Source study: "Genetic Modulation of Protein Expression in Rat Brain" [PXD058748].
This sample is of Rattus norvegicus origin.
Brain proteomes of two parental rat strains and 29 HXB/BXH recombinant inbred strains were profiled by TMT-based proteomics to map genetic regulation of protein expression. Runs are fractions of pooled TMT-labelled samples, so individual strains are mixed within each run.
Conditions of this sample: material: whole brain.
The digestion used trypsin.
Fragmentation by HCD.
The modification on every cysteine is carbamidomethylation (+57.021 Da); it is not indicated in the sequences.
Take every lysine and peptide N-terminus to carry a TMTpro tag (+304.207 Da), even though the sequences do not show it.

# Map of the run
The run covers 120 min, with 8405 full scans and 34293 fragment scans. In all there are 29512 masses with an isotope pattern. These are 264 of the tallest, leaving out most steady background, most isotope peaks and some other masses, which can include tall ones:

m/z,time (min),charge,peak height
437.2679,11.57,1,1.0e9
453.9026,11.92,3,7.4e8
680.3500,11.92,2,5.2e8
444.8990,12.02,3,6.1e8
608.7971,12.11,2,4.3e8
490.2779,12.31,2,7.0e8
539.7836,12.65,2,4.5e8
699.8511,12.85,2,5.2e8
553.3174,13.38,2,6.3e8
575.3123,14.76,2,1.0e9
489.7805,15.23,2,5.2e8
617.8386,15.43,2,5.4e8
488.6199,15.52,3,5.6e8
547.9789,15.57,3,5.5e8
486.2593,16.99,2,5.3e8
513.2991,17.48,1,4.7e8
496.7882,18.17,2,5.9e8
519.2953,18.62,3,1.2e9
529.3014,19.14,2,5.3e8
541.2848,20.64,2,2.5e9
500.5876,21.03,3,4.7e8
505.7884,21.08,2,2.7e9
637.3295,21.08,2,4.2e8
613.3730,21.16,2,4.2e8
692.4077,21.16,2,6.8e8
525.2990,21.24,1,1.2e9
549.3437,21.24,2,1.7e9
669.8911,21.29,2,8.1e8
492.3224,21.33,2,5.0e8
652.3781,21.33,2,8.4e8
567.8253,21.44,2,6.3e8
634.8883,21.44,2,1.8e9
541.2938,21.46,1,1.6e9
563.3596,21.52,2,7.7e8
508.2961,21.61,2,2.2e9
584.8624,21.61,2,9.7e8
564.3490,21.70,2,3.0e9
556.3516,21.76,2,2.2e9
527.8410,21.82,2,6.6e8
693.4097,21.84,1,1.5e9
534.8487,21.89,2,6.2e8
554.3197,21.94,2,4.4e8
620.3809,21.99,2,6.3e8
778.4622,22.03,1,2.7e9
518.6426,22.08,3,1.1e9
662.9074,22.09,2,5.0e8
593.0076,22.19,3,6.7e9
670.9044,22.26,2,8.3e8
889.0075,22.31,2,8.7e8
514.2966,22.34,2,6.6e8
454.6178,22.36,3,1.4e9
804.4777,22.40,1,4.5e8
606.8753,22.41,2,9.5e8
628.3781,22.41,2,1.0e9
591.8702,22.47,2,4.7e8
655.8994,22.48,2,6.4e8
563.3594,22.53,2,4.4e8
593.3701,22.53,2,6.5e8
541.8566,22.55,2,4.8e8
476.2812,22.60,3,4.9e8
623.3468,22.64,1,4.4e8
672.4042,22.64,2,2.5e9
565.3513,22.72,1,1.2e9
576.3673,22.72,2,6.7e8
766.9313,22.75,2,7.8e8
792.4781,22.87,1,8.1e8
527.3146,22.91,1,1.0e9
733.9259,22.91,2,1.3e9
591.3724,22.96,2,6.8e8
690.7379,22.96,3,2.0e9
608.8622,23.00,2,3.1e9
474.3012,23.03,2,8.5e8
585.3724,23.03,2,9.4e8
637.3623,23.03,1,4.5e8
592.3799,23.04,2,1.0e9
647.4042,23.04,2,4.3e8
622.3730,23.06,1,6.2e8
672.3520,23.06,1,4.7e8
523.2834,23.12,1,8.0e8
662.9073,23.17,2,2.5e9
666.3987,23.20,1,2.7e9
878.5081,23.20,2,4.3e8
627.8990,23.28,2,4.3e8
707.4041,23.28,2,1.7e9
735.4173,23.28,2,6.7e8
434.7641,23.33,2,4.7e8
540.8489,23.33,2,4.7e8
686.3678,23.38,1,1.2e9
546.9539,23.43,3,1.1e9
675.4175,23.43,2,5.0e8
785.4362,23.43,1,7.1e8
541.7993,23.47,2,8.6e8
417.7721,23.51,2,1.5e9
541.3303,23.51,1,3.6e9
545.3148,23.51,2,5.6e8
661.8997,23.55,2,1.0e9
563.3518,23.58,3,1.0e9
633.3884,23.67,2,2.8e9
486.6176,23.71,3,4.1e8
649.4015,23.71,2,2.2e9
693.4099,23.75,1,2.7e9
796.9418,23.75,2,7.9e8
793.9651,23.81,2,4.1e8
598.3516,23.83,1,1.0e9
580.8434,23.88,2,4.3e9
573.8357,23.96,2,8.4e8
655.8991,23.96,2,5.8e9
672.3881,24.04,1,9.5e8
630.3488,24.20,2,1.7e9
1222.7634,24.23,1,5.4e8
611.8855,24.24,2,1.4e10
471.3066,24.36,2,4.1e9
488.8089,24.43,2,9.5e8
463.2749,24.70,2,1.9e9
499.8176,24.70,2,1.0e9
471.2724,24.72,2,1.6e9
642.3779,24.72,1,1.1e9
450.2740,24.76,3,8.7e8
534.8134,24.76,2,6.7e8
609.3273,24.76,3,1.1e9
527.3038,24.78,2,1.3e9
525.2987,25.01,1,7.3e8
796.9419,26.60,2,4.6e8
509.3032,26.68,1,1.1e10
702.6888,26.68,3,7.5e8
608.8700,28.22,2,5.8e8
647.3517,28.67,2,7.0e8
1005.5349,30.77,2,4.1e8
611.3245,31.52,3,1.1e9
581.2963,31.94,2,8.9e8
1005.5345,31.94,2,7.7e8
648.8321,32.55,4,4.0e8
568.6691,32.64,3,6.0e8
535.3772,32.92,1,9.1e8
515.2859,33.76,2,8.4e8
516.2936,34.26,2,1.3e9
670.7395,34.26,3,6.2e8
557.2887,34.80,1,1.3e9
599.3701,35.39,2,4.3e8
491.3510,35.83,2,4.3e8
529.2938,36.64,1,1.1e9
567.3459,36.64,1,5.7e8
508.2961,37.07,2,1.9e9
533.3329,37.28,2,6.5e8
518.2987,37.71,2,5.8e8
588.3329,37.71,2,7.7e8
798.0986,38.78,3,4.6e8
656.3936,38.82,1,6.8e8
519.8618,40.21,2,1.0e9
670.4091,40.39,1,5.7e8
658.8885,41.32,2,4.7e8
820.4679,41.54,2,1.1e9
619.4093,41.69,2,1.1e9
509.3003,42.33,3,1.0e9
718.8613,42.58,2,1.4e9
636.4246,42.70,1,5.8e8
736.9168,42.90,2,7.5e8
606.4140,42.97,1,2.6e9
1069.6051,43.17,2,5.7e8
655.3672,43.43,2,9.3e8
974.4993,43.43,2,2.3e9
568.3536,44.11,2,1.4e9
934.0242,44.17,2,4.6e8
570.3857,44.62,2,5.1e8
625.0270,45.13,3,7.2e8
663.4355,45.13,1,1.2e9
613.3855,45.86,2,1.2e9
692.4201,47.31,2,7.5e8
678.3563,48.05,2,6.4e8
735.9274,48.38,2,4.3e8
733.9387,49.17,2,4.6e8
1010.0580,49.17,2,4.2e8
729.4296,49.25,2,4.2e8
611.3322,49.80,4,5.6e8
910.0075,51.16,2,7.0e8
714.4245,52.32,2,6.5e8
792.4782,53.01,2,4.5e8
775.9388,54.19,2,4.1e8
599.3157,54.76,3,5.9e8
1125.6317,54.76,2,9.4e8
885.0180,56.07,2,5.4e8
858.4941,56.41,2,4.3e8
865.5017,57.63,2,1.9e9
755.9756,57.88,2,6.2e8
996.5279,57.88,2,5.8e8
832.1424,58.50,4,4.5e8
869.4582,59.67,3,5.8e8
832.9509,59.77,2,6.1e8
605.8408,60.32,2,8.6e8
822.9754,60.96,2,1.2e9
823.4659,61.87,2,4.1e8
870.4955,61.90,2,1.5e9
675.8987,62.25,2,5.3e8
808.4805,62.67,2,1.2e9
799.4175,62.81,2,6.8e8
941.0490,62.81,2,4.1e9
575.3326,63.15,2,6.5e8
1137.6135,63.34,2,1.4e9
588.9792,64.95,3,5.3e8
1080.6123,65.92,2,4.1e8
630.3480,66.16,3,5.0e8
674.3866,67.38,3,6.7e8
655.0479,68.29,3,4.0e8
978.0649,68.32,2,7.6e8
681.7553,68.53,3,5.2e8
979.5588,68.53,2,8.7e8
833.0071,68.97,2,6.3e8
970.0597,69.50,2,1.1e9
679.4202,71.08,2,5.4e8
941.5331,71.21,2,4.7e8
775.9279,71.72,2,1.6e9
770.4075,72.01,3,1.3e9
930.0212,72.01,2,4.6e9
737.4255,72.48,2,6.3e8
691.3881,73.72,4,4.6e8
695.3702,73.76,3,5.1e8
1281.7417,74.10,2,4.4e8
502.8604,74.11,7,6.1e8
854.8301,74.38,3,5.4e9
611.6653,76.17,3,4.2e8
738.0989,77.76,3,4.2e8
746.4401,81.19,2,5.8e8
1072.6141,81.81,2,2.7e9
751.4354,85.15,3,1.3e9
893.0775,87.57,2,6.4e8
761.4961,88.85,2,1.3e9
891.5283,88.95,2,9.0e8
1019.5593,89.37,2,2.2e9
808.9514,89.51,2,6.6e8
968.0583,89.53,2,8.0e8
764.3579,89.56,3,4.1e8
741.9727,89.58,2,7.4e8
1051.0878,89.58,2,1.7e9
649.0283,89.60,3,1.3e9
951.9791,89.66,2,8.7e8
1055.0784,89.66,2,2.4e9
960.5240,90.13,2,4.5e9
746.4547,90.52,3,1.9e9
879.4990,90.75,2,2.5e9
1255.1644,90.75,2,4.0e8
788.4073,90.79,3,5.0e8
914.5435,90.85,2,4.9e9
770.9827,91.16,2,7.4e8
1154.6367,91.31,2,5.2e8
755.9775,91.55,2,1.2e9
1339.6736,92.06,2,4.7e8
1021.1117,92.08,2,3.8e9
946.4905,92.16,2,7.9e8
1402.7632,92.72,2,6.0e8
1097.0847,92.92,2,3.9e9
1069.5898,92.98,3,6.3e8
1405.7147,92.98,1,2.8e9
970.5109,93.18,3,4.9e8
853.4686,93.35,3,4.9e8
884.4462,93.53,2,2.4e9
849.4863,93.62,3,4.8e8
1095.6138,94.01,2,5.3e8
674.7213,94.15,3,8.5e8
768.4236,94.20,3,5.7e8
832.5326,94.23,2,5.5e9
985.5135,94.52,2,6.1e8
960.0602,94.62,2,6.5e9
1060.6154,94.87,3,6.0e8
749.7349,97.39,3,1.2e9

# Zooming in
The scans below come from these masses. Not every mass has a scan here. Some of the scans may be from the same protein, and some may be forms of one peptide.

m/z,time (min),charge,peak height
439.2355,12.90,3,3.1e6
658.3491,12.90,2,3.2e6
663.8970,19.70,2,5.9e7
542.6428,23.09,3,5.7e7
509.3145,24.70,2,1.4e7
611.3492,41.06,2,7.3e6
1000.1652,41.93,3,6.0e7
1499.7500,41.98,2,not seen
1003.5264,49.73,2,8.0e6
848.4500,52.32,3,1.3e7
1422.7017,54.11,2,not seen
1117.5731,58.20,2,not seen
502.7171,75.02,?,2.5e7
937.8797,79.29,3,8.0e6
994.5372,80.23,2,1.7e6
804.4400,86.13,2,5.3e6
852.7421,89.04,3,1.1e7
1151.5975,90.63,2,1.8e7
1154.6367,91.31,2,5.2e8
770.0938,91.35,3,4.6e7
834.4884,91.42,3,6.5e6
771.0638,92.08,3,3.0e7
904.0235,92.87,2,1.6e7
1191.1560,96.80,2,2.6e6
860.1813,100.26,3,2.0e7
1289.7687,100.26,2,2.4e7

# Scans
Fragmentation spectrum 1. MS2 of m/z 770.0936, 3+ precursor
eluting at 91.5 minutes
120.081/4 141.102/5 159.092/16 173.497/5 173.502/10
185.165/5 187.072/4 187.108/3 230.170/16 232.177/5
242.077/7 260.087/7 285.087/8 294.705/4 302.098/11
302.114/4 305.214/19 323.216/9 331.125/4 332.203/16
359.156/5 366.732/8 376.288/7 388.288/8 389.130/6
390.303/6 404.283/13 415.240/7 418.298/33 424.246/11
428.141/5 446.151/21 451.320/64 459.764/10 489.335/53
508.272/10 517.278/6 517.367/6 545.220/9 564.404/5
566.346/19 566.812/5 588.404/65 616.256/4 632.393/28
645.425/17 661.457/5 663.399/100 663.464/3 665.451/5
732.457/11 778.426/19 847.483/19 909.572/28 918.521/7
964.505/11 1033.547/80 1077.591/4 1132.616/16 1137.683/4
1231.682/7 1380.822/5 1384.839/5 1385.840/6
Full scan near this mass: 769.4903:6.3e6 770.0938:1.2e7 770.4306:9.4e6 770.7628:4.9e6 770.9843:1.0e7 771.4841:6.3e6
Candidate: IAVGSDADVVIWDPDK
Assignment confidence: confident
Peak annotations: y1 (451.320); y2 (566.346); y3 (663.399); y3²⁺ (332.203); y4 (778.426); y5 (964.505); y6 (1077.591); b1 (418.298); b2 (489.335); b3 (588.404); b4 (645.425); b5 (732.457); b6 (847.483); b7 (918.521); b8 (1033.547); b9 (1132.616); b10 (1231.682); a1 (390.303); int(DA) (187.072); int(GSD-H2O) (242.077); int(GSD) (260.087); int(DAD) (302.098); int(WD) (302.114); int(GSDA) (331.125); int(VGSD) (359.156); int(SDAD) (389.130); imm W (159.092); tag ion (305.214)

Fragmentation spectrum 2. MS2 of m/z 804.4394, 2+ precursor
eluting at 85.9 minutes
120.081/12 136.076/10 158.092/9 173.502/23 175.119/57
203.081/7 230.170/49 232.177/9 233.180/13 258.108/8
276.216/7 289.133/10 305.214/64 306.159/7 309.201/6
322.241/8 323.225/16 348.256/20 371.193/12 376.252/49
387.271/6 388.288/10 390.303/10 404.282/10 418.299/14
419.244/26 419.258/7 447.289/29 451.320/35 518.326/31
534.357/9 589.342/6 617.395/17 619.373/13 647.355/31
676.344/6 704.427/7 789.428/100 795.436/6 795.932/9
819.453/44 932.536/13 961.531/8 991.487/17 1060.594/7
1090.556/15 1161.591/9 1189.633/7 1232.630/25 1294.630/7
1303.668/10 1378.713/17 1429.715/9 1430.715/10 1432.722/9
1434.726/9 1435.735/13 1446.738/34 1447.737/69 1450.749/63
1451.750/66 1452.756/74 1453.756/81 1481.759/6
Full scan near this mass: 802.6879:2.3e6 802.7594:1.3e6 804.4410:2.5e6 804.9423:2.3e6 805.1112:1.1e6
Candidate: AAAVSDIQELMR
Assignment confidence: confident
Peak annotations: y1 (175.119); y2 (306.159); y3 (419.244); y5 (676.344); y6 (789.428); y8 (991.487); y9 (1090.556); y10 (1161.591); y11 (1232.630); b1 (376.252); b2 (447.289); b3 (518.326); b4 (617.395); b5 (704.427); b6 (819.453); b7 (932.536); b8 (1060.594); b9 (1189.633); y1-NH3 (158.092); y2-NH3 (289.133); a1 (348.256); precursor-H2O²⁺ (795.436); precursor-NH3²⁺ (795.932); int(IQE) (371.193); tag ion (305.214)

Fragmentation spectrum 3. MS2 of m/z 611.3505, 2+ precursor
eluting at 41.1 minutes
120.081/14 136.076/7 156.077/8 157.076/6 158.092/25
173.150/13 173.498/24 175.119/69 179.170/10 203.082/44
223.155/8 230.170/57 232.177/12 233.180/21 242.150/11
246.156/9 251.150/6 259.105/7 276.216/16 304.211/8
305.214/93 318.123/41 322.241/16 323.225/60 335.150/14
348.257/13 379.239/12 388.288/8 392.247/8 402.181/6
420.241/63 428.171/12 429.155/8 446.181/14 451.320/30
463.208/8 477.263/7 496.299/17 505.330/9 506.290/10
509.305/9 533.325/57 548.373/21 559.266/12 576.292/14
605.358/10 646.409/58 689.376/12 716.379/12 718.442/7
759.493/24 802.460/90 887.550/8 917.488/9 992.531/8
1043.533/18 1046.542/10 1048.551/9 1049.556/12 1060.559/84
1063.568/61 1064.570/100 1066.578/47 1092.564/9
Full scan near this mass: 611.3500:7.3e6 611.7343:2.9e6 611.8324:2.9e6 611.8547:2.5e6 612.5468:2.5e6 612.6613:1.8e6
Candidate: DIILQCR
Assignment confidence: likely
Alternatives: DLLIQCR (unlikely); DLILQCR (unlikely)
Mass alone cannot separate the I and L versions.
Peak annotations (best match): y1 (175.119); y2 (335.150); y3 (463.208); y4 (576.292); y5 (689.376); y6 (802.460); b1 (420.241); b2 (533.325); b3 (646.409); b4 (759.493); b5 (887.550); y1-NH3 (158.092); y2-NH3 (318.123); y3-NH3 (446.181); y4-NH3 (559.266); a1 (392.247); a2 (505.330); int(LQC) (402.181); tag ion (305.214)

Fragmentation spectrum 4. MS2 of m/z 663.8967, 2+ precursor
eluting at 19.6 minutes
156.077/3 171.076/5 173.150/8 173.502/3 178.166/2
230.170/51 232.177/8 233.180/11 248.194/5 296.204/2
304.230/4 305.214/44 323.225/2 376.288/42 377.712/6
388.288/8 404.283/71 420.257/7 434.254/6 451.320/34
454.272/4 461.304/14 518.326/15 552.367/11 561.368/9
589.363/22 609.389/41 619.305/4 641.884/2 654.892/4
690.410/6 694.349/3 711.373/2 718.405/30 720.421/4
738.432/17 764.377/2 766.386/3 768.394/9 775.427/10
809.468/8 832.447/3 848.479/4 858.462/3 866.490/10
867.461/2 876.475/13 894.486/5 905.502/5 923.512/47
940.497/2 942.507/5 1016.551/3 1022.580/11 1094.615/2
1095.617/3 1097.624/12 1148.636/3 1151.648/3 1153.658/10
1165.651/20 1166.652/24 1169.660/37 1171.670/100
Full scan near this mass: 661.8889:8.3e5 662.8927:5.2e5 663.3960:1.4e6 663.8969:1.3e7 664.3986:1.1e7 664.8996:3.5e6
Candidate: VGGAEGTK
Assignment confidence: confident
Peak annotations: y1 (451.320); y2 (552.367); y3 (609.389); y4 (738.432); y5 (809.468); y6 (866.490); y7 (923.512); b1 (404.283); b2 (461.304); b3 (518.326); b4 (589.363); b5 (718.405); b6 (775.427); b7 (876.475); y4-H2O (720.421); y6-H2O (848.479); y7-H2O (905.502); b7-H2O (858.462); a1 (376.288); a4 (561.368); a5 (690.410); precursor-H2O²⁺ (654.892); tag ion (305.214)

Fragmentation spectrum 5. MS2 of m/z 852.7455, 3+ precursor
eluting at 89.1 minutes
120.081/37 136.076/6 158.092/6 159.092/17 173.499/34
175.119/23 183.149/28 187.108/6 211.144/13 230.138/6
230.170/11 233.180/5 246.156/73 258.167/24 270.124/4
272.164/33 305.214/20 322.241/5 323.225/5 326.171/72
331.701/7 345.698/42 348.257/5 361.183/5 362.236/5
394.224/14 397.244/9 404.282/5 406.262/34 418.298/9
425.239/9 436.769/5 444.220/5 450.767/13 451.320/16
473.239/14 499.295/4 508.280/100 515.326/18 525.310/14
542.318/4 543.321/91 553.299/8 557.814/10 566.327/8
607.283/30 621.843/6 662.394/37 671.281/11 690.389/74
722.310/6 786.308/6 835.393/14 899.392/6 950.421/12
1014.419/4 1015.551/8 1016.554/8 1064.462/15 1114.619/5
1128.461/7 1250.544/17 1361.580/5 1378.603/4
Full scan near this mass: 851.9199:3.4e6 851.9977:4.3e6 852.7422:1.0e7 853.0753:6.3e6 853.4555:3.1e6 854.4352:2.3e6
Candidate: THFPLDVQWNDLDYM[+15.9949]DAR
Assignment confidence: confident
Peak annotations: y1 (175.119); y2 (246.156); y3 (361.183); y5 (671.281); y6 (786.308); y7 (899.392); y8 (1014.419); y9 (1128.461); b1 (406.262); b2 (543.321); b2²⁺ (272.164); b3 (690.389); b3²⁺ (345.698); b4²⁺ (394.224); b5²⁺ (450.767); b6 (1015.551); b6²⁺ (508.280); b7 (1114.619); b7²⁺ (557.814); b8²⁺ (621.843); y1-NH3 (158.092); y4-CH4SO (444.220); y5-CH4SO (607.283); y6-CH4SO (722.310); y7-CH4SO (835.393); y8-CH4SO (950.421); y9-CH4SO (1064.462); y10-CH4SO (1250.544); y11-CH4SO (1378.603); b2-H2O (525.310); a2 (515.326); a3 (662.394); int(PL-CO) (183.149); int(PL) (211.144); int(PLD) (326.171); int(PLDV) (425.239); int(FPLD) (473.239); int(PLDVQ) (553.299); imm F (120.081); imm Y (136.076); imm W (159.092); tag ion (305.214); b6 isotope (1016.554)

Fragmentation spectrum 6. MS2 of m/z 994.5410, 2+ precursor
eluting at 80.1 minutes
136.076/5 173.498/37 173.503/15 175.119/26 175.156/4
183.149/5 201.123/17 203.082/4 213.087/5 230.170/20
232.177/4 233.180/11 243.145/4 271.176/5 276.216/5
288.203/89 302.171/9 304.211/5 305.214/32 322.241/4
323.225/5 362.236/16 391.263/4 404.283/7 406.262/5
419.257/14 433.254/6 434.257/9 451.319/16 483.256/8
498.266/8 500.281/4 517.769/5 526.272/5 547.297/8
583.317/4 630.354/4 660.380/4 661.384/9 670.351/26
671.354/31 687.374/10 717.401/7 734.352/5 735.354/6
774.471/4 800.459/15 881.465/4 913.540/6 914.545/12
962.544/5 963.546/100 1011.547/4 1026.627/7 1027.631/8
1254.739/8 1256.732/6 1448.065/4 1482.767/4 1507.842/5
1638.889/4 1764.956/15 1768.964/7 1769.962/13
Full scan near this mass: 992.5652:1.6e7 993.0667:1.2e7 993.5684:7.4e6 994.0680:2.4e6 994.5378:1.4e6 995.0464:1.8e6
Candidate: GGPGGGLIIIDSM[+15.9949]PDIR
Assignment confidence: confident
Peak annotations: y1 (175.119); y2 (288.203); y4 (500.281); y6 (734.352); b1 (362.236); b2 (419.257); b5 (630.354); b6 (687.374); b7 (800.459); b8 (913.540); b9 (1026.627); b11 (1254.739); y2-NH3 (271.176); y4-NH3 (483.256); y5-CH4SO (583.317); y6-CH4SO (670.351); y9-CH4SO (1011.547); y12-NH3²⁺ (671.354); a2 (391.263); precursor-CH4SO²⁺ (962.544); tag ion (305.214); b9 isotope (1027.631)

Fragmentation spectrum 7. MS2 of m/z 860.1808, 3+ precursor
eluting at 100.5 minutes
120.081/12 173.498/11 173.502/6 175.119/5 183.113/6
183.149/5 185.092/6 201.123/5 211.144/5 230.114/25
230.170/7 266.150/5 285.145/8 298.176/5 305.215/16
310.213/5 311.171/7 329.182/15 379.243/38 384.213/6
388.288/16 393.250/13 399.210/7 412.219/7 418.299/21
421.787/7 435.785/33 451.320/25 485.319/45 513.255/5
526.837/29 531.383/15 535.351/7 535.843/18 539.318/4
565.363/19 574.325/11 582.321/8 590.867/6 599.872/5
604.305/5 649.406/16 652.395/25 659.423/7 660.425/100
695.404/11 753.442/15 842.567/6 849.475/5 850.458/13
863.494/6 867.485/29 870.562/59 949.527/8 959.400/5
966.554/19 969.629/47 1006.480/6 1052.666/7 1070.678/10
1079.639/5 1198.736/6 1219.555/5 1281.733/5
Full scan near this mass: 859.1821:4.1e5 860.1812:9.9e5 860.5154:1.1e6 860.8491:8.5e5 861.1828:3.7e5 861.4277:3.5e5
Candidate: LLEPLVTQVTTLVNTSNK
Assignment confidence: confident
Peak annotations: y1 (451.320); y2 (565.363); y3 (652.395); y4 (753.442); y5 (867.485); y6 (966.554); y7 (1079.639); y9 (1281.733); b1 (418.299); b2 (531.383); b3 (660.425); b5 (870.562); b6 (969.629); b7 (1070.678); b8 (1198.736); y5-H2O (849.475); y5-NH3 (850.458); y6-NH3 (949.527); b7-H2O (1052.666); a5 (842.567); int(VT-H2O) (183.113); int(PL-CO) (183.149); int(VT) (201.123); int(PL) (211.144); int(TQ) (230.114); int(PLV) (310.213); int(VTQ-H2O) (311.171); int(VTQ) (329.182); int(PLVTQ) (539.318); tag ion (305.215)

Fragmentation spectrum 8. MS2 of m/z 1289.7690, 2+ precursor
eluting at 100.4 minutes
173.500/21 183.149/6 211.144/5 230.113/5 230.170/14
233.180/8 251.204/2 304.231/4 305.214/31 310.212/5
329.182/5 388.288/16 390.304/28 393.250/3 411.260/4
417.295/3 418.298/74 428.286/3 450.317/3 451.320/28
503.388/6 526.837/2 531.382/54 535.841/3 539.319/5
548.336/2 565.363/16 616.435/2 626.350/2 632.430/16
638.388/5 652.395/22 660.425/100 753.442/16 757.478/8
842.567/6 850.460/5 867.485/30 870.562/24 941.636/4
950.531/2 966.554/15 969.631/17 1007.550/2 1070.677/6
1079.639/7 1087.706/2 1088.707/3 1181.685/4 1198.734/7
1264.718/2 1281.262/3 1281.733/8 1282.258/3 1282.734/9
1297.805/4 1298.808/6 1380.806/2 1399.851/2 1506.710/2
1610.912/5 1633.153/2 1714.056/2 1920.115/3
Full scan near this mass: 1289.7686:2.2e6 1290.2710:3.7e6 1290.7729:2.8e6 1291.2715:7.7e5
Same neutral mass as scan 7, in a different charge state and at about the same time. Shared peaks include that scan's y1, y2, y3, y4, y5, y6, y7 and y9.
Candidate: LLEPLVTQVTTLVNTSNK
Assignment confidence: confident
Peak annotations: y1 (451.320); y2 (565.363); y3 (652.395); y4 (753.442); y5 (867.485); y6 (966.554); y7 (1079.639); y9 (1281.733); y10 (1380.806); b1 (418.298); b2 (531.382); b3 (660.425); b4 (757.478); b5 (870.562); b6 (969.631); b7 (1070.677); b8 (1198.734); b9 (1297.805); y2-NH3 (548.336); y5-NH3 (850.460); a1 (390.304); a2 (503.388); a3 (632.430); a5 (842.567); a6 (941.636); precursor-NH3²⁺ (1281.262); int(PL-CO) (183.149); int(PL) (211.144); int(TQ) (230.113); int(PLV) (310.212); int(VTQ) (329.182); int(PLVT) (411.260); int(PLVTQ) (539.319); int(PLVTQV) (638.388); tag ion (305.214); y9 isotope (1282.734); b9 isotope (1298.808)

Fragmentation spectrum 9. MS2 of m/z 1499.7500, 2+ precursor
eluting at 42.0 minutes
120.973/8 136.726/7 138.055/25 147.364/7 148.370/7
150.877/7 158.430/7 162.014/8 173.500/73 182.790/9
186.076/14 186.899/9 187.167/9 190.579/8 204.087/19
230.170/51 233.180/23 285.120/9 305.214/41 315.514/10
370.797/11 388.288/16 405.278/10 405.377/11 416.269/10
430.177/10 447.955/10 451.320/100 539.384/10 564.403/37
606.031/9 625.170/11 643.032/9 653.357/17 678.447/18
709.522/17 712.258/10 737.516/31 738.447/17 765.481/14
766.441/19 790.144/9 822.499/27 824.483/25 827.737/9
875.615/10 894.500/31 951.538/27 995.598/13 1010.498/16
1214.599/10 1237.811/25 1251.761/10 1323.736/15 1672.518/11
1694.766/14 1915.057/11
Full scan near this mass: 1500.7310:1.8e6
Candidate: KEEEEEEEEYDEGSNLK
Assignment confidence: confident
Peak annotations: y1 (451.320); y2 (564.403); y3 (678.447); y4 (765.481); y5 (822.499); y6 (951.538); b1 (737.516); b3 (995.598); a1 (709.522); tag ion (305.214)

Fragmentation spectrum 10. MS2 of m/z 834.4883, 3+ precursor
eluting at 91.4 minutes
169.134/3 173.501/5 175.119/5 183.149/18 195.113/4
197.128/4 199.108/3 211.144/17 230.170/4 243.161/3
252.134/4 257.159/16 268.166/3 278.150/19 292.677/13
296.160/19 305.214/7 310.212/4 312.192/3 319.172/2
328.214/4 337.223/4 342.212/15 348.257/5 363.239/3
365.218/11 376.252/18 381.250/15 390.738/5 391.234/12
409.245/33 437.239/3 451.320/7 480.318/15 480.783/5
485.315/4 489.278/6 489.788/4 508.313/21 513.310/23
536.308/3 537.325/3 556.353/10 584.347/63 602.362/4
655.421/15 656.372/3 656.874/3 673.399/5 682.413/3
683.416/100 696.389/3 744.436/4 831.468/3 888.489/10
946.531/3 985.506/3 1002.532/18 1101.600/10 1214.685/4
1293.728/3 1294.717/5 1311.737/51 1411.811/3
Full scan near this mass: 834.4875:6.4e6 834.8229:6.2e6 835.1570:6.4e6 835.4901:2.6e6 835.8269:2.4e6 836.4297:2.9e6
Candidate: AHAVPPTLVPLVNGSAALGLSGR
Assignment confidence: confident
Peak annotations: y1 (175.119); y3 (319.172); y5 (489.278); y6 (602.362); y7 (673.399); y8 (744.436); y9 (831.468); y10 (888.489); y11 (1002.532); y12 (1101.600); y13 (1214.685); y14 (1311.737); y14²⁺ (656.372); b1 (376.252); b2 (513.310); b2²⁺ (257.159); b3 (584.347); b3²⁺ (292.677); b4 (683.416); b4²⁺ (342.212); b5²⁺ (390.738); b7²⁺ (489.788); y11-NH3 (985.506); y14-H2O (1293.728); y14-NH3 (1294.717); b7-H2O²⁺ (480.783); b8-H2O²⁺ (537.325); a1 (348.257); a2 (485.315); a3 (556.353); a4 (655.421); int(VP-CO) (169.134); int(PL-CO) (183.149); int(PP) (195.113); int(VP) (197.128); int(PT) (199.108); int(PL) (211.144); int(AVP) (268.166); int(PPT-H2O) (278.150); int(PPT) (296.160); int(LVP) (310.212); int(PTL) (312.192); int(AVPP) (365.218); int(PPTL) (409.245); int(PPTLV) (508.313); tag ion (305.214); y14²⁺ isotope (656.874)

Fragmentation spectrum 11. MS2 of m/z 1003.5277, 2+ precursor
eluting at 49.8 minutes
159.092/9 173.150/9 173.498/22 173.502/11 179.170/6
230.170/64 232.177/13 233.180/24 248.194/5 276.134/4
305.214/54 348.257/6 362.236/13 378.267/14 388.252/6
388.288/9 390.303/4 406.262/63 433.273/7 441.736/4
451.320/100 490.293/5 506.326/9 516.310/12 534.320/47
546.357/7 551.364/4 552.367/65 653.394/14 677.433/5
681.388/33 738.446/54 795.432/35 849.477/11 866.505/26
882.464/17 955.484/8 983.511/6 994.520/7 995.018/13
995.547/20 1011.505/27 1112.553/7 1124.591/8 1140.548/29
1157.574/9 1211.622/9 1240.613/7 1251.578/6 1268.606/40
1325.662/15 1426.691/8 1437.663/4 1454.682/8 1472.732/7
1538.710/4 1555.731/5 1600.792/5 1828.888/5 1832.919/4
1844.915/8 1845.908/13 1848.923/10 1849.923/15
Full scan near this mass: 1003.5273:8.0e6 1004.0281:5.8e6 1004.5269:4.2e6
Candidate: TQFNSEEQWTK
Assignment confidence: confident
Peak annotations: y1 (451.320); y2 (552.367); y3 (738.446); y4 (866.505); y5 (995.547); y6 (1124.591); y7 (1211.622); y8 (1325.662); y9 (1472.732); y10 (1600.792); b1 (406.262); b2 (534.320); b3 (681.388); b4 (795.432); b5 (882.464); b6 (1011.505); b7 (1140.548); b8 (1268.606); b9 (1454.682); b10 (1555.731); y4-NH3 (849.477); b2-H2O (516.310); b8-NH3 (1251.578); b9-NH3 (1437.663); b10-NH3 (1538.710); a1 (378.267); a2 (506.326); a3 (653.394); a6 (983.511); a7 (1112.553); a8 (1240.613); a9 (1426.691); precursor-H2O²⁺ (994.520); precursor-NH3²⁺ (995.018); int(QF) (276.134); imm W (159.092); tag ion (305.214)

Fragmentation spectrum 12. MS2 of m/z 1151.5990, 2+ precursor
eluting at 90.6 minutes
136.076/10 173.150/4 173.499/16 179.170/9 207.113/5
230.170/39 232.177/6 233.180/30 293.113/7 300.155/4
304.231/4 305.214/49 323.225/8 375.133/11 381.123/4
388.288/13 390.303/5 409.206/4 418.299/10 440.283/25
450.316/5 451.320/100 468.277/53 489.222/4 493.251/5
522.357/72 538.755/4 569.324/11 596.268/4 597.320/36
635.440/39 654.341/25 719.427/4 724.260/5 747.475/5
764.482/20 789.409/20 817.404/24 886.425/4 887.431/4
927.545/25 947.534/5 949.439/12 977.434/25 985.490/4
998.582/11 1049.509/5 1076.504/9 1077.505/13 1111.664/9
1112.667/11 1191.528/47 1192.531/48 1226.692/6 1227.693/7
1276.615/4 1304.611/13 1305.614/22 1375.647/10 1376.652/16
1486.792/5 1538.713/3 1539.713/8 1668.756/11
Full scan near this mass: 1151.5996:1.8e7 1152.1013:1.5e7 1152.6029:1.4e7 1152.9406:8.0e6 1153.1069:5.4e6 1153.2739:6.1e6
Candidate: YEGYCVDLAYEIAK
Assignment confidence: confident
Peak annotations: y1 (451.320); y2 (522.357); y3 (635.440); y4 (764.482); y5 (927.545); y6 (998.582); y7 (1111.664); y8 (1226.692); b1 (468.277); b2 (597.320); b3 (654.341); b4 (817.404); b5 (977.434); b6 (1076.504); b7 (1191.528); b8 (1304.611); b9 (1375.647); b10 (1538.713); a1 (440.283); a2 (569.324); a4 (789.409); a5 (949.439); a8 (1276.615); int(YE) (293.113); int(DLA) (300.155); int(CVD) (375.133); int(GYC) (381.123); imm Y (136.076); tag ion (305.214); y7 isotope (1112.667); b7 isotope (1192.531); y8 isotope (1227.693); b9 isotope (1376.652)

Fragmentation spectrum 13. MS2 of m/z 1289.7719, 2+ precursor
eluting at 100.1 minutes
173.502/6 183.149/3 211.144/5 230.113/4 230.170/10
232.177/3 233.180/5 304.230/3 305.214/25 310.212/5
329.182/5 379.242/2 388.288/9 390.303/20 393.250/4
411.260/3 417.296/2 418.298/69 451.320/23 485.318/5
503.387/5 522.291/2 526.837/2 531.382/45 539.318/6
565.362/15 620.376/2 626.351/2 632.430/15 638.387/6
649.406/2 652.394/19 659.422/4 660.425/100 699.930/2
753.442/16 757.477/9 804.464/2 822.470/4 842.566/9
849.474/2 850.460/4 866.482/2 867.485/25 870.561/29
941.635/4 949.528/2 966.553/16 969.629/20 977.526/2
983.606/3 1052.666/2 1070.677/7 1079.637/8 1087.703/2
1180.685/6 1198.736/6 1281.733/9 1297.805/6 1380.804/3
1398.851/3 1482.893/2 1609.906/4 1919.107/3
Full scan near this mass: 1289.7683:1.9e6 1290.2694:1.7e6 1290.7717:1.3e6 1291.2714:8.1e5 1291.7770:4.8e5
The same precursor as scan 8 and at about the same time. The peaks in common include that scan's y2, y3, y4, y5, y6, y7, y9 and y10.
Candidate: LLEPLVTQVTTLVNTSNK
Assignment confidence: confident
Peak annotations: y1 (451.320); y2 (565.362); y3 (652.394); y4 (753.442); y5 (867.485); y6 (966.553); y7 (1079.637); y8 (1180.685); y9 (1281.733); y10 (1380.804); y12 (1609.906); y15 (1919.107); b1 (418.298); b2 (531.382); b3 (660.425); b4 (757.477); b5 (870.561); b6 (969.629); b7 (1070.677); b8 (1198.736); b9 (1297.805); b10 (1398.851); y5-H2O (849.474); y5-NH3 (850.460); y6-NH3 (949.528); b7-H2O (1052.666); a1 (390.303); a2 (503.387); a3 (632.430); a5 (842.566); a6 (941.635); int(PL-CO) (183.149); int(PL) (211.144); int(TQ) (230.113); int(PLV) (310.212); int(VTQ) (329.182); int(PLVT) (411.260); int(PLVTQ) (539.318); int(PLVTQV) (638.387); tag ion (305.214)

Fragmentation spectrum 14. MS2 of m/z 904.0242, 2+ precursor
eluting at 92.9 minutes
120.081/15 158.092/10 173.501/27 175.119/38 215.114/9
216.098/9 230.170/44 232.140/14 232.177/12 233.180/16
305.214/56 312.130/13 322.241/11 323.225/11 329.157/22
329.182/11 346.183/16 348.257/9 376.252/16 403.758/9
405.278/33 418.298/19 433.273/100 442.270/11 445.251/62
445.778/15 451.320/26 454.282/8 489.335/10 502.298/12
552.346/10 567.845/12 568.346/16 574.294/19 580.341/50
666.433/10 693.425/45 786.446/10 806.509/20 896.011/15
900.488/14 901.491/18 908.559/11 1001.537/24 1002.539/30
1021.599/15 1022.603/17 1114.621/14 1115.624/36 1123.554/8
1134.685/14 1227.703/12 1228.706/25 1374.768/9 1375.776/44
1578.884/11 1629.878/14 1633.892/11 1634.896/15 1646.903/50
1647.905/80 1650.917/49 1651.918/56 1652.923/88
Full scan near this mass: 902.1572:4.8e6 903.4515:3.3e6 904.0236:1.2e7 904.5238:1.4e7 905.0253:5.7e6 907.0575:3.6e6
Candidate: QFLLTNLVEVNGR
Assignment confidence: confident
Peak annotations: y1 (175.119); y2 (232.140); y3 (346.183); y4 (445.251); y5 (574.294); y7 (786.446); y8 (900.488); y9 (1001.537); y10 (1114.621); y11 (1227.703); y12 (1374.768); b1 (433.273); b2 (580.341); b3 (693.425); b4 (806.509); b6 (1021.599); b7 (1134.685); y1-NH3 (158.092); y2-NH3 (215.114); y3-NH3 (329.157); a1 (405.278); a2 (552.346); int(LTN) (329.182); imm F (120.081); tag ion (305.214); y9 isotope (1002.539); b6 isotope (1022.603)

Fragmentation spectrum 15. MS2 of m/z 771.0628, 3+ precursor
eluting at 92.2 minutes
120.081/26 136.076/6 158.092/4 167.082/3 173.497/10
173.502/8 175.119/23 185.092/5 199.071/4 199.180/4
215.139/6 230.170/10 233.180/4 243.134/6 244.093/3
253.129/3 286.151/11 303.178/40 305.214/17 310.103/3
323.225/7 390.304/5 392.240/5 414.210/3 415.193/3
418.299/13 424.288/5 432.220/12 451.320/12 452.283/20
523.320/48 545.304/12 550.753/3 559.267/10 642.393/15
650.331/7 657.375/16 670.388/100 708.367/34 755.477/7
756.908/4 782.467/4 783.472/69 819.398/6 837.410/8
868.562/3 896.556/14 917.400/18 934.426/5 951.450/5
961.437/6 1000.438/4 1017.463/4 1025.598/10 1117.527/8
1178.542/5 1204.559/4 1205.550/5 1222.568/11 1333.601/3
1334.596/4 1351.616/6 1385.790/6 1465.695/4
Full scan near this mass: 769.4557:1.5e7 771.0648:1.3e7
Candidate: FAFLLESTM[+15.9949]NEYIEQR
Assignment confidence: probable
Peak annotations: y1 (175.119); y2 (303.178); y3 (432.220); y4 (545.304); y5 (708.367); y6 (837.410); y7 (951.450); b1 (452.283); b2 (523.320); b3 (670.388); b4 (783.472); b5 (896.556); b6 (1025.598); y1-NH3 (158.092); y2-NH3 (286.151); y3-H2O (414.210); y3-NH3 (415.193); y6-H2O (819.398); y7-NH3 (934.426); y10-CH4SO (1222.568); y11-CH4SO (1351.616); a1 (424.288); a3 (642.393); a4 (755.477); a5 (868.562); int(LE-CO) (215.139); int(LE) (243.134); int(NE) (244.093); imm F (120.081); imm Y (136.076); tag ion (305.214)

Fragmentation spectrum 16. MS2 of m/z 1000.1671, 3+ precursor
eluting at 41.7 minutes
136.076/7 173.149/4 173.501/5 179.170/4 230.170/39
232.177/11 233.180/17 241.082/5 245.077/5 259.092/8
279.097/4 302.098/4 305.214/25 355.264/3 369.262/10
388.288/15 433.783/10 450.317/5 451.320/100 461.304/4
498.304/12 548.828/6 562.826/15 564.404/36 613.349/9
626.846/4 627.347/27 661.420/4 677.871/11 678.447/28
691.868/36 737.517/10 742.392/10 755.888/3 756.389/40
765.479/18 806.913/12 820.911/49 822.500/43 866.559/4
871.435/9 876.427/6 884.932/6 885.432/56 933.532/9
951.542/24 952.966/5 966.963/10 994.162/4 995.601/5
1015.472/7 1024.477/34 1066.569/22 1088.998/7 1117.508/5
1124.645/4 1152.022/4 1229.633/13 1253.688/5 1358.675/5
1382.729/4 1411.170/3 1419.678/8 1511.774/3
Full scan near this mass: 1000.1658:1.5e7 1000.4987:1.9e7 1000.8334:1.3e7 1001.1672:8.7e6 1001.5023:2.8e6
The same neutral mass as scan 9, in a different charge state and at about the same time. Recurring here: that scan's b1, b3, y1, y2, y3, y4, y5 and y6.
Candidate: KEEEEEEEEYDEGSNLK
Assignment confidence: confident
Peak annotations: y1 (451.320); y2 (564.404); y3 (678.447); y4 (765.479); y5 (822.500); y6 (951.542); y7 (1066.569); y8 (1229.633); y9 (1358.675); b1 (737.517); b1²⁺ (369.262); b2 (866.559); b2²⁺ (433.783); b3 (995.601); b3²⁺ (498.304); b4 (1124.645); b4²⁺ (562.826); b5 (1253.688); b5²⁺ (627.347); b6 (1382.729); b6²⁺ (691.868); b7 (1511.774); b7²⁺ (756.389); b8²⁺ (820.911); b9²⁺ (885.432); b10²⁺ (966.963); b11²⁺ (1024.477); b12²⁺ (1088.998); b13²⁺ (1117.508); y3-NH3 (661.420); y6-H2O (933.532); b9-H2O²⁺ (876.427); b11-H2O²⁺ (1015.472); b14-H2O²⁺ (1152.022); precursor-H2O³⁺ (994.162); int(EE-H2O) (241.082); int(DE) (245.077); int(EE) (259.092); int(YD) (279.097); int(DEG) (302.098); imm Y (136.076); tag ion (305.214)

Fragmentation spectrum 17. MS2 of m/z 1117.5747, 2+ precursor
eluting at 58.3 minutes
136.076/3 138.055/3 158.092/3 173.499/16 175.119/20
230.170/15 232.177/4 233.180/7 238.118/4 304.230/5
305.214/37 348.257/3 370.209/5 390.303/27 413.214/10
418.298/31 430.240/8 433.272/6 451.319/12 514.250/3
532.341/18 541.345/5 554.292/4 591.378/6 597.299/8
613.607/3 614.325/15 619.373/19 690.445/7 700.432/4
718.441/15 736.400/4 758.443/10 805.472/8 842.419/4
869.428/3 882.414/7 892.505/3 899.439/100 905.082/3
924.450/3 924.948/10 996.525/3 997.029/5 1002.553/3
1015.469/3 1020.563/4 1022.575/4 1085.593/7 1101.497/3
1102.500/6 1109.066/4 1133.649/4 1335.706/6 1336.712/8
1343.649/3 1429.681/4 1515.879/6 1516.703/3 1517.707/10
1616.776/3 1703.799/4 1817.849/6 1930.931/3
Candidate: INSVSSQLSDGPMPSPSAR
Assignment confidence: confident
Peak annotations: y1 (175.119); y4 (430.240); y6 (614.325); y8 (842.419); y9 (899.439); y11 (1101.497); y14 (1429.681); y15 (1516.703); b1 (418.298); b2 (532.341); b3 (619.373); b4 (718.441); b5 (805.472); b6 (892.505); b7 (1020.563); b8 (1133.649); b10 (1335.706); y1-NH3 (158.092); y4-NH3 (413.214); y6-NH3 (597.299); y9-NH3 (882.414); b4-H2O (700.432); b7-H2O (1002.553); a1 (390.303); a3 (591.378); a4 (690.445); precursor-NH3²⁺ (1109.066); tag ion (305.214); b10 isotope (1336.712)

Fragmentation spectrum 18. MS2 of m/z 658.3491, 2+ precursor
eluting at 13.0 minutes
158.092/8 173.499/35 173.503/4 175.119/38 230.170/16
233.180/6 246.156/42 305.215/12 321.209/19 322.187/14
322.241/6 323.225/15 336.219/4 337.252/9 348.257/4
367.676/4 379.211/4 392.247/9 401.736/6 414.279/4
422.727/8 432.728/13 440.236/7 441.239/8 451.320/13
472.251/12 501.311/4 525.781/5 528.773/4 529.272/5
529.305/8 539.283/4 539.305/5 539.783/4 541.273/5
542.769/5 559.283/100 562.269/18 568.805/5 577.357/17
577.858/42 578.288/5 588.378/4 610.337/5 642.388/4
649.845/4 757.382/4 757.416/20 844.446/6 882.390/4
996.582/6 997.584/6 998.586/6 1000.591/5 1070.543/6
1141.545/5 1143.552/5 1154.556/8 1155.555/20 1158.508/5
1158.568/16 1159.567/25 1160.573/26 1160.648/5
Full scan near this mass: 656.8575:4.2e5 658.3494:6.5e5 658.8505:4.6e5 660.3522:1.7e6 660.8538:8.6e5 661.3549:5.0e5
Candidate: SHLDSPEAR
Assignment confidence: confident
Peak annotations: y1 (175.119); y2 (246.156); y4 (472.251); y5 (559.283); b1 (392.247); b2 (529.305); b3 (642.388); b4 (757.416); b4²⁺ (379.211); b5 (844.446); b5²⁺ (422.727); b7 (1070.543); y1-NH3 (158.092); y5-H2O (541.273); a2 (501.311); tag ion (305.215)

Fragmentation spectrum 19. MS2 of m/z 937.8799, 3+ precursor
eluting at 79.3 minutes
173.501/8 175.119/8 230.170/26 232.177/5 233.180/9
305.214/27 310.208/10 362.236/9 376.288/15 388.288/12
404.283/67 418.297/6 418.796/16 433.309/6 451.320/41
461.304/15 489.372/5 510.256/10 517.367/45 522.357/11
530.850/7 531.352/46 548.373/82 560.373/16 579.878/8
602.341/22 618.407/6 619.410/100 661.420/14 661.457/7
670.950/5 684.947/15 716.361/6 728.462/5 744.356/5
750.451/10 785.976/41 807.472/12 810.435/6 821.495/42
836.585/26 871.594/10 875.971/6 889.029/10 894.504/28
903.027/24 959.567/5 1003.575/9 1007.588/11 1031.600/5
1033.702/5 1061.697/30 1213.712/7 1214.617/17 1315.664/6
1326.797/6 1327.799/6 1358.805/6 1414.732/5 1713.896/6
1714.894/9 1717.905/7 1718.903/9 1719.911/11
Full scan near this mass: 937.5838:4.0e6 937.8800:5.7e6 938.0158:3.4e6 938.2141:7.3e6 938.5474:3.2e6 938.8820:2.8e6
Candidate: VKPQPPLSDAYLSGMPAK
Assignment confidence: confident
Peak annotations: y1 (451.320); y2 (522.357); y3 (619.410); y3²⁺ (310.208); y4 (750.451); y5 (807.472); y6 (894.504); y7 (1007.588); y14²⁺ (875.971); b1 (404.283); b2 (836.585); b2²⁺ (418.796); b4 (1061.697); b4²⁺ (531.352); b5²⁺ (579.878); b7²⁺ (684.947); b8²⁺ (728.462); b9²⁺ (785.976); b10²⁺ (821.495); b11²⁺ (903.027); b12²⁺ (959.567); b14²⁺ (1031.600); y1-H2O (433.309); a1 (376.288); a4 (1033.702); int(PPLSD) (510.256); tag ion (305.214)

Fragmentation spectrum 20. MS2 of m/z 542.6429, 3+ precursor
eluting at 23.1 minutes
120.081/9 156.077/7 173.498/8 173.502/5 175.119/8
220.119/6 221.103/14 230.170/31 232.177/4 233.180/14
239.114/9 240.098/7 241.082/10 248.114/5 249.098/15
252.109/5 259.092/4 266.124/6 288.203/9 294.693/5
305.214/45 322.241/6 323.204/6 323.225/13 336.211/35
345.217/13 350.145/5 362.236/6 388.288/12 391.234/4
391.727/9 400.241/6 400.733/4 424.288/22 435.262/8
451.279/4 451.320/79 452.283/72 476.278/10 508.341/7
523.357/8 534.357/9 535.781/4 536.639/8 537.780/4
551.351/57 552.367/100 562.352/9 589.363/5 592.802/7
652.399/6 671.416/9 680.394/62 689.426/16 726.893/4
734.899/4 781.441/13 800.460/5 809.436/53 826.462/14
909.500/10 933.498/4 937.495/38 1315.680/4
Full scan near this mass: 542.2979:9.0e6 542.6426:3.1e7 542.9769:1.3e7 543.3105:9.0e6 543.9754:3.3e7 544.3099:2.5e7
Candidate: FVEEQHTK
Assignment confidence: confident
Peak annotations: y1 (451.320); y2 (552.367); y3 (689.426); y3²⁺ (345.217); b1 (452.283); b2 (551.351); b3 (680.394); b4 (809.436); b5 (937.495); b6²⁺ (537.780); y2-H2O (534.357); y3-H2O (671.416); y3-H2O²⁺ (336.211); y4-NH3 (800.460); y4-H2O²⁺ (400.241); y4-NH3²⁺ (400.733); a1 (424.288); a2 (523.357); a3 (652.399); a4 (781.441); a5 (909.500); precursor-H2O³⁺ (536.639); int(HT-H2O) (221.103); int(HT) (239.114); int(EE-H2O) (241.082); int(EE) (259.092); int(QH) (266.124); imm F (120.081); tag ion (305.214)

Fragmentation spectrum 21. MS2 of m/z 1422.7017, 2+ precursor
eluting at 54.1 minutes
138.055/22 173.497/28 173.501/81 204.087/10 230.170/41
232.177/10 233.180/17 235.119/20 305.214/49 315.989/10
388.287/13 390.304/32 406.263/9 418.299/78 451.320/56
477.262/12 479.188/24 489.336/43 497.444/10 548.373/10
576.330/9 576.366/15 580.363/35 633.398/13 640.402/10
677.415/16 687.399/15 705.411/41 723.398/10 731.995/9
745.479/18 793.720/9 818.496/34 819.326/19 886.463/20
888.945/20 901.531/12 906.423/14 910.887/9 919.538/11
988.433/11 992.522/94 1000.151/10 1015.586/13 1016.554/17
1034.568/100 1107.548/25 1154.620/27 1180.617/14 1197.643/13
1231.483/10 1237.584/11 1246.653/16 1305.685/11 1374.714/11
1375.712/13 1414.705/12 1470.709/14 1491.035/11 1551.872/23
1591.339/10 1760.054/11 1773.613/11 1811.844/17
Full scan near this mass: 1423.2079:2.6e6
Candidate: LASELTDPDQPHEDPAEDEK
Assignment confidence: confident
Peak annotations: y1 (451.320); y2 (580.363); y6 (992.522); y7 (1107.548); y10 (1470.709); b1 (418.299); b2 (489.336); b3 (576.366); b4 (705.411); b5 (818.496); b6 (919.538); b7 (1034.568); b9 (1246.653); b10 (1374.714); b4-H2O (687.399); b6-H2O (901.531); b7-H2O (1016.554); a1 (390.304); a3 (548.373); a4 (677.415); int(PH) (235.119); int(PHED) (479.188); tag ion (305.214); b10 isotope (1375.712)

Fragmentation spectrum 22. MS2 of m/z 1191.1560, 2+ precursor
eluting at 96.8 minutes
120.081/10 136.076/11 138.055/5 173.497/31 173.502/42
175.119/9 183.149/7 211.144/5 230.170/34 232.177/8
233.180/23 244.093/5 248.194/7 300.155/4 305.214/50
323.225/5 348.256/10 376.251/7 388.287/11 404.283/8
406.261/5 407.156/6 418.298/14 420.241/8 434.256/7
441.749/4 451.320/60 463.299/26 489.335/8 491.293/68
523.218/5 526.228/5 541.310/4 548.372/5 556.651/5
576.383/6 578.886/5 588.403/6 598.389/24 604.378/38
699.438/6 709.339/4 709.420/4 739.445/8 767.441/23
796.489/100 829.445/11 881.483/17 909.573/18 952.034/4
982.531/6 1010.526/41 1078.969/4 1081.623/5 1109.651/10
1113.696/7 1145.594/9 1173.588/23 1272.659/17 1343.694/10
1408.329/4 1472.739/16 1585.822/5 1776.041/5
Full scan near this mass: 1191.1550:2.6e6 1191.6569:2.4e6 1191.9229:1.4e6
Candidate: WLYNEYVAELPTFK
Assignment confidence: confident
Peak annotations: y1 (451.320); y2 (598.389); y3 (699.438); y4 (796.489); y5 (909.573); y7 (1109.651); b1 (491.293); b2 (604.378); b3 (767.441); b4 (881.483); b5 (1010.526); b6 (1173.588); b7 (1272.659); b8 (1343.694); b9 (1472.739); b10 (1585.822); a1 (463.299); a2 (576.383); a3 (739.445); a5 (982.531); a6 (1145.594); int(LP-CO) (183.149); int(LP) (211.144); int(NE) (244.093); int(VAE) (300.155); int(YNE) (407.156); imm F (120.081); imm Y (136.076); tag ion (305.214)

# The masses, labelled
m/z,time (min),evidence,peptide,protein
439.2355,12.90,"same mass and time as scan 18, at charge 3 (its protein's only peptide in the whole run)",SHLDSPEAR,Rbm42 (rests on one peptide)
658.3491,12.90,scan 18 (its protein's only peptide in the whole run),SHLDSPEAR,Rbm42 (rests on one peptide)
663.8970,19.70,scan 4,VGGAEGTK,Sh3gl2 (or a close relative)
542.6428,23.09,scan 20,FVEEQHTK,Syap1
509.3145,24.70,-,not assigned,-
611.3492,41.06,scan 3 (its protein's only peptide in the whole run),DIILQCR (I or L uncertain),Lmo7 (rests on one peptide)
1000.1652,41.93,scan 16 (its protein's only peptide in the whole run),KEEEEEEEEYDEGSNLK,Mlec (rests on one peptide)
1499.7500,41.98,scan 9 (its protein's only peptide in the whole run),KEEEEEEEEYDEGSNLK,Mlec (rests on one peptide)
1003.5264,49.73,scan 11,TQFNSEEQWTK,Becn1
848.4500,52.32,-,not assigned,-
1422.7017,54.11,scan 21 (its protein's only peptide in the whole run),LASELTDPDQPHEDPAEDEK,Slc20a2 (rests on one peptide)
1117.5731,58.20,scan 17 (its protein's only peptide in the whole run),INSVSSQLSDGPMPSPSAR,Ptprn2 (rests on one peptide)
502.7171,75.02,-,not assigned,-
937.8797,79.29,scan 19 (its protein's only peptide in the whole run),VKPQPPLSDAYLSGMPAK,Bag6 (rests on one peptide)
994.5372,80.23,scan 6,GGPGGGLIIIDSM[+15.9949]PDIR,Unc13a
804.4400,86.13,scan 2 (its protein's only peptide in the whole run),AAAVSDIQELMR,Psmd9 (rests on one peptide)
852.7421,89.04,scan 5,THFPLDVQWNDLDYM[+15.9949]DAR,Gaa
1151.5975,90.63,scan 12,YEGYCVDLAYEIAK,Gria3 (or a close relative)
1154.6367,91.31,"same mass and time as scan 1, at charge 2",IAVGSDADVVIWDPDK,Crmp1
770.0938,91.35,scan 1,IAVGSDADVVIWDPDK,Crmp1
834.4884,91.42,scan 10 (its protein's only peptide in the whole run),AHAVPPTLVPLVNGSAALGLSGR,Irf2bp2 (rests on one peptide)
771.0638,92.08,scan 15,FAFLLESTM[+15.9949]NEYIEQR,Gria3 (or a close relative)
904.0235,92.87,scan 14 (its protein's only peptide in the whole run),QFLLTNLVEVNGR,Abhd11 (rests on one peptide)
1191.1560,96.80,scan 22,WLYNEYVAELPTFK,Unc13a
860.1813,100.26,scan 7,LLEPLVTQVTTLVNTSNK,Ctnna2
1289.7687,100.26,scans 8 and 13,LLEPLVTQVTTLVNTSNK,Ctnna2

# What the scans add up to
- Scans 6 and 22: 2 peptides of Protein unc-13 homolog A (Unc13a, Q62768). These scans cover residues 492-508 and 1135-1148 of its 1735 residues.
- Scans 12 and 15: 2 peptides of Isoform Flip of Glutamate receptor 3 (Gria3, P19492-2). These scans cover residues 445-458 and 726-741 of its 888 residues. Each could also come from a close relative.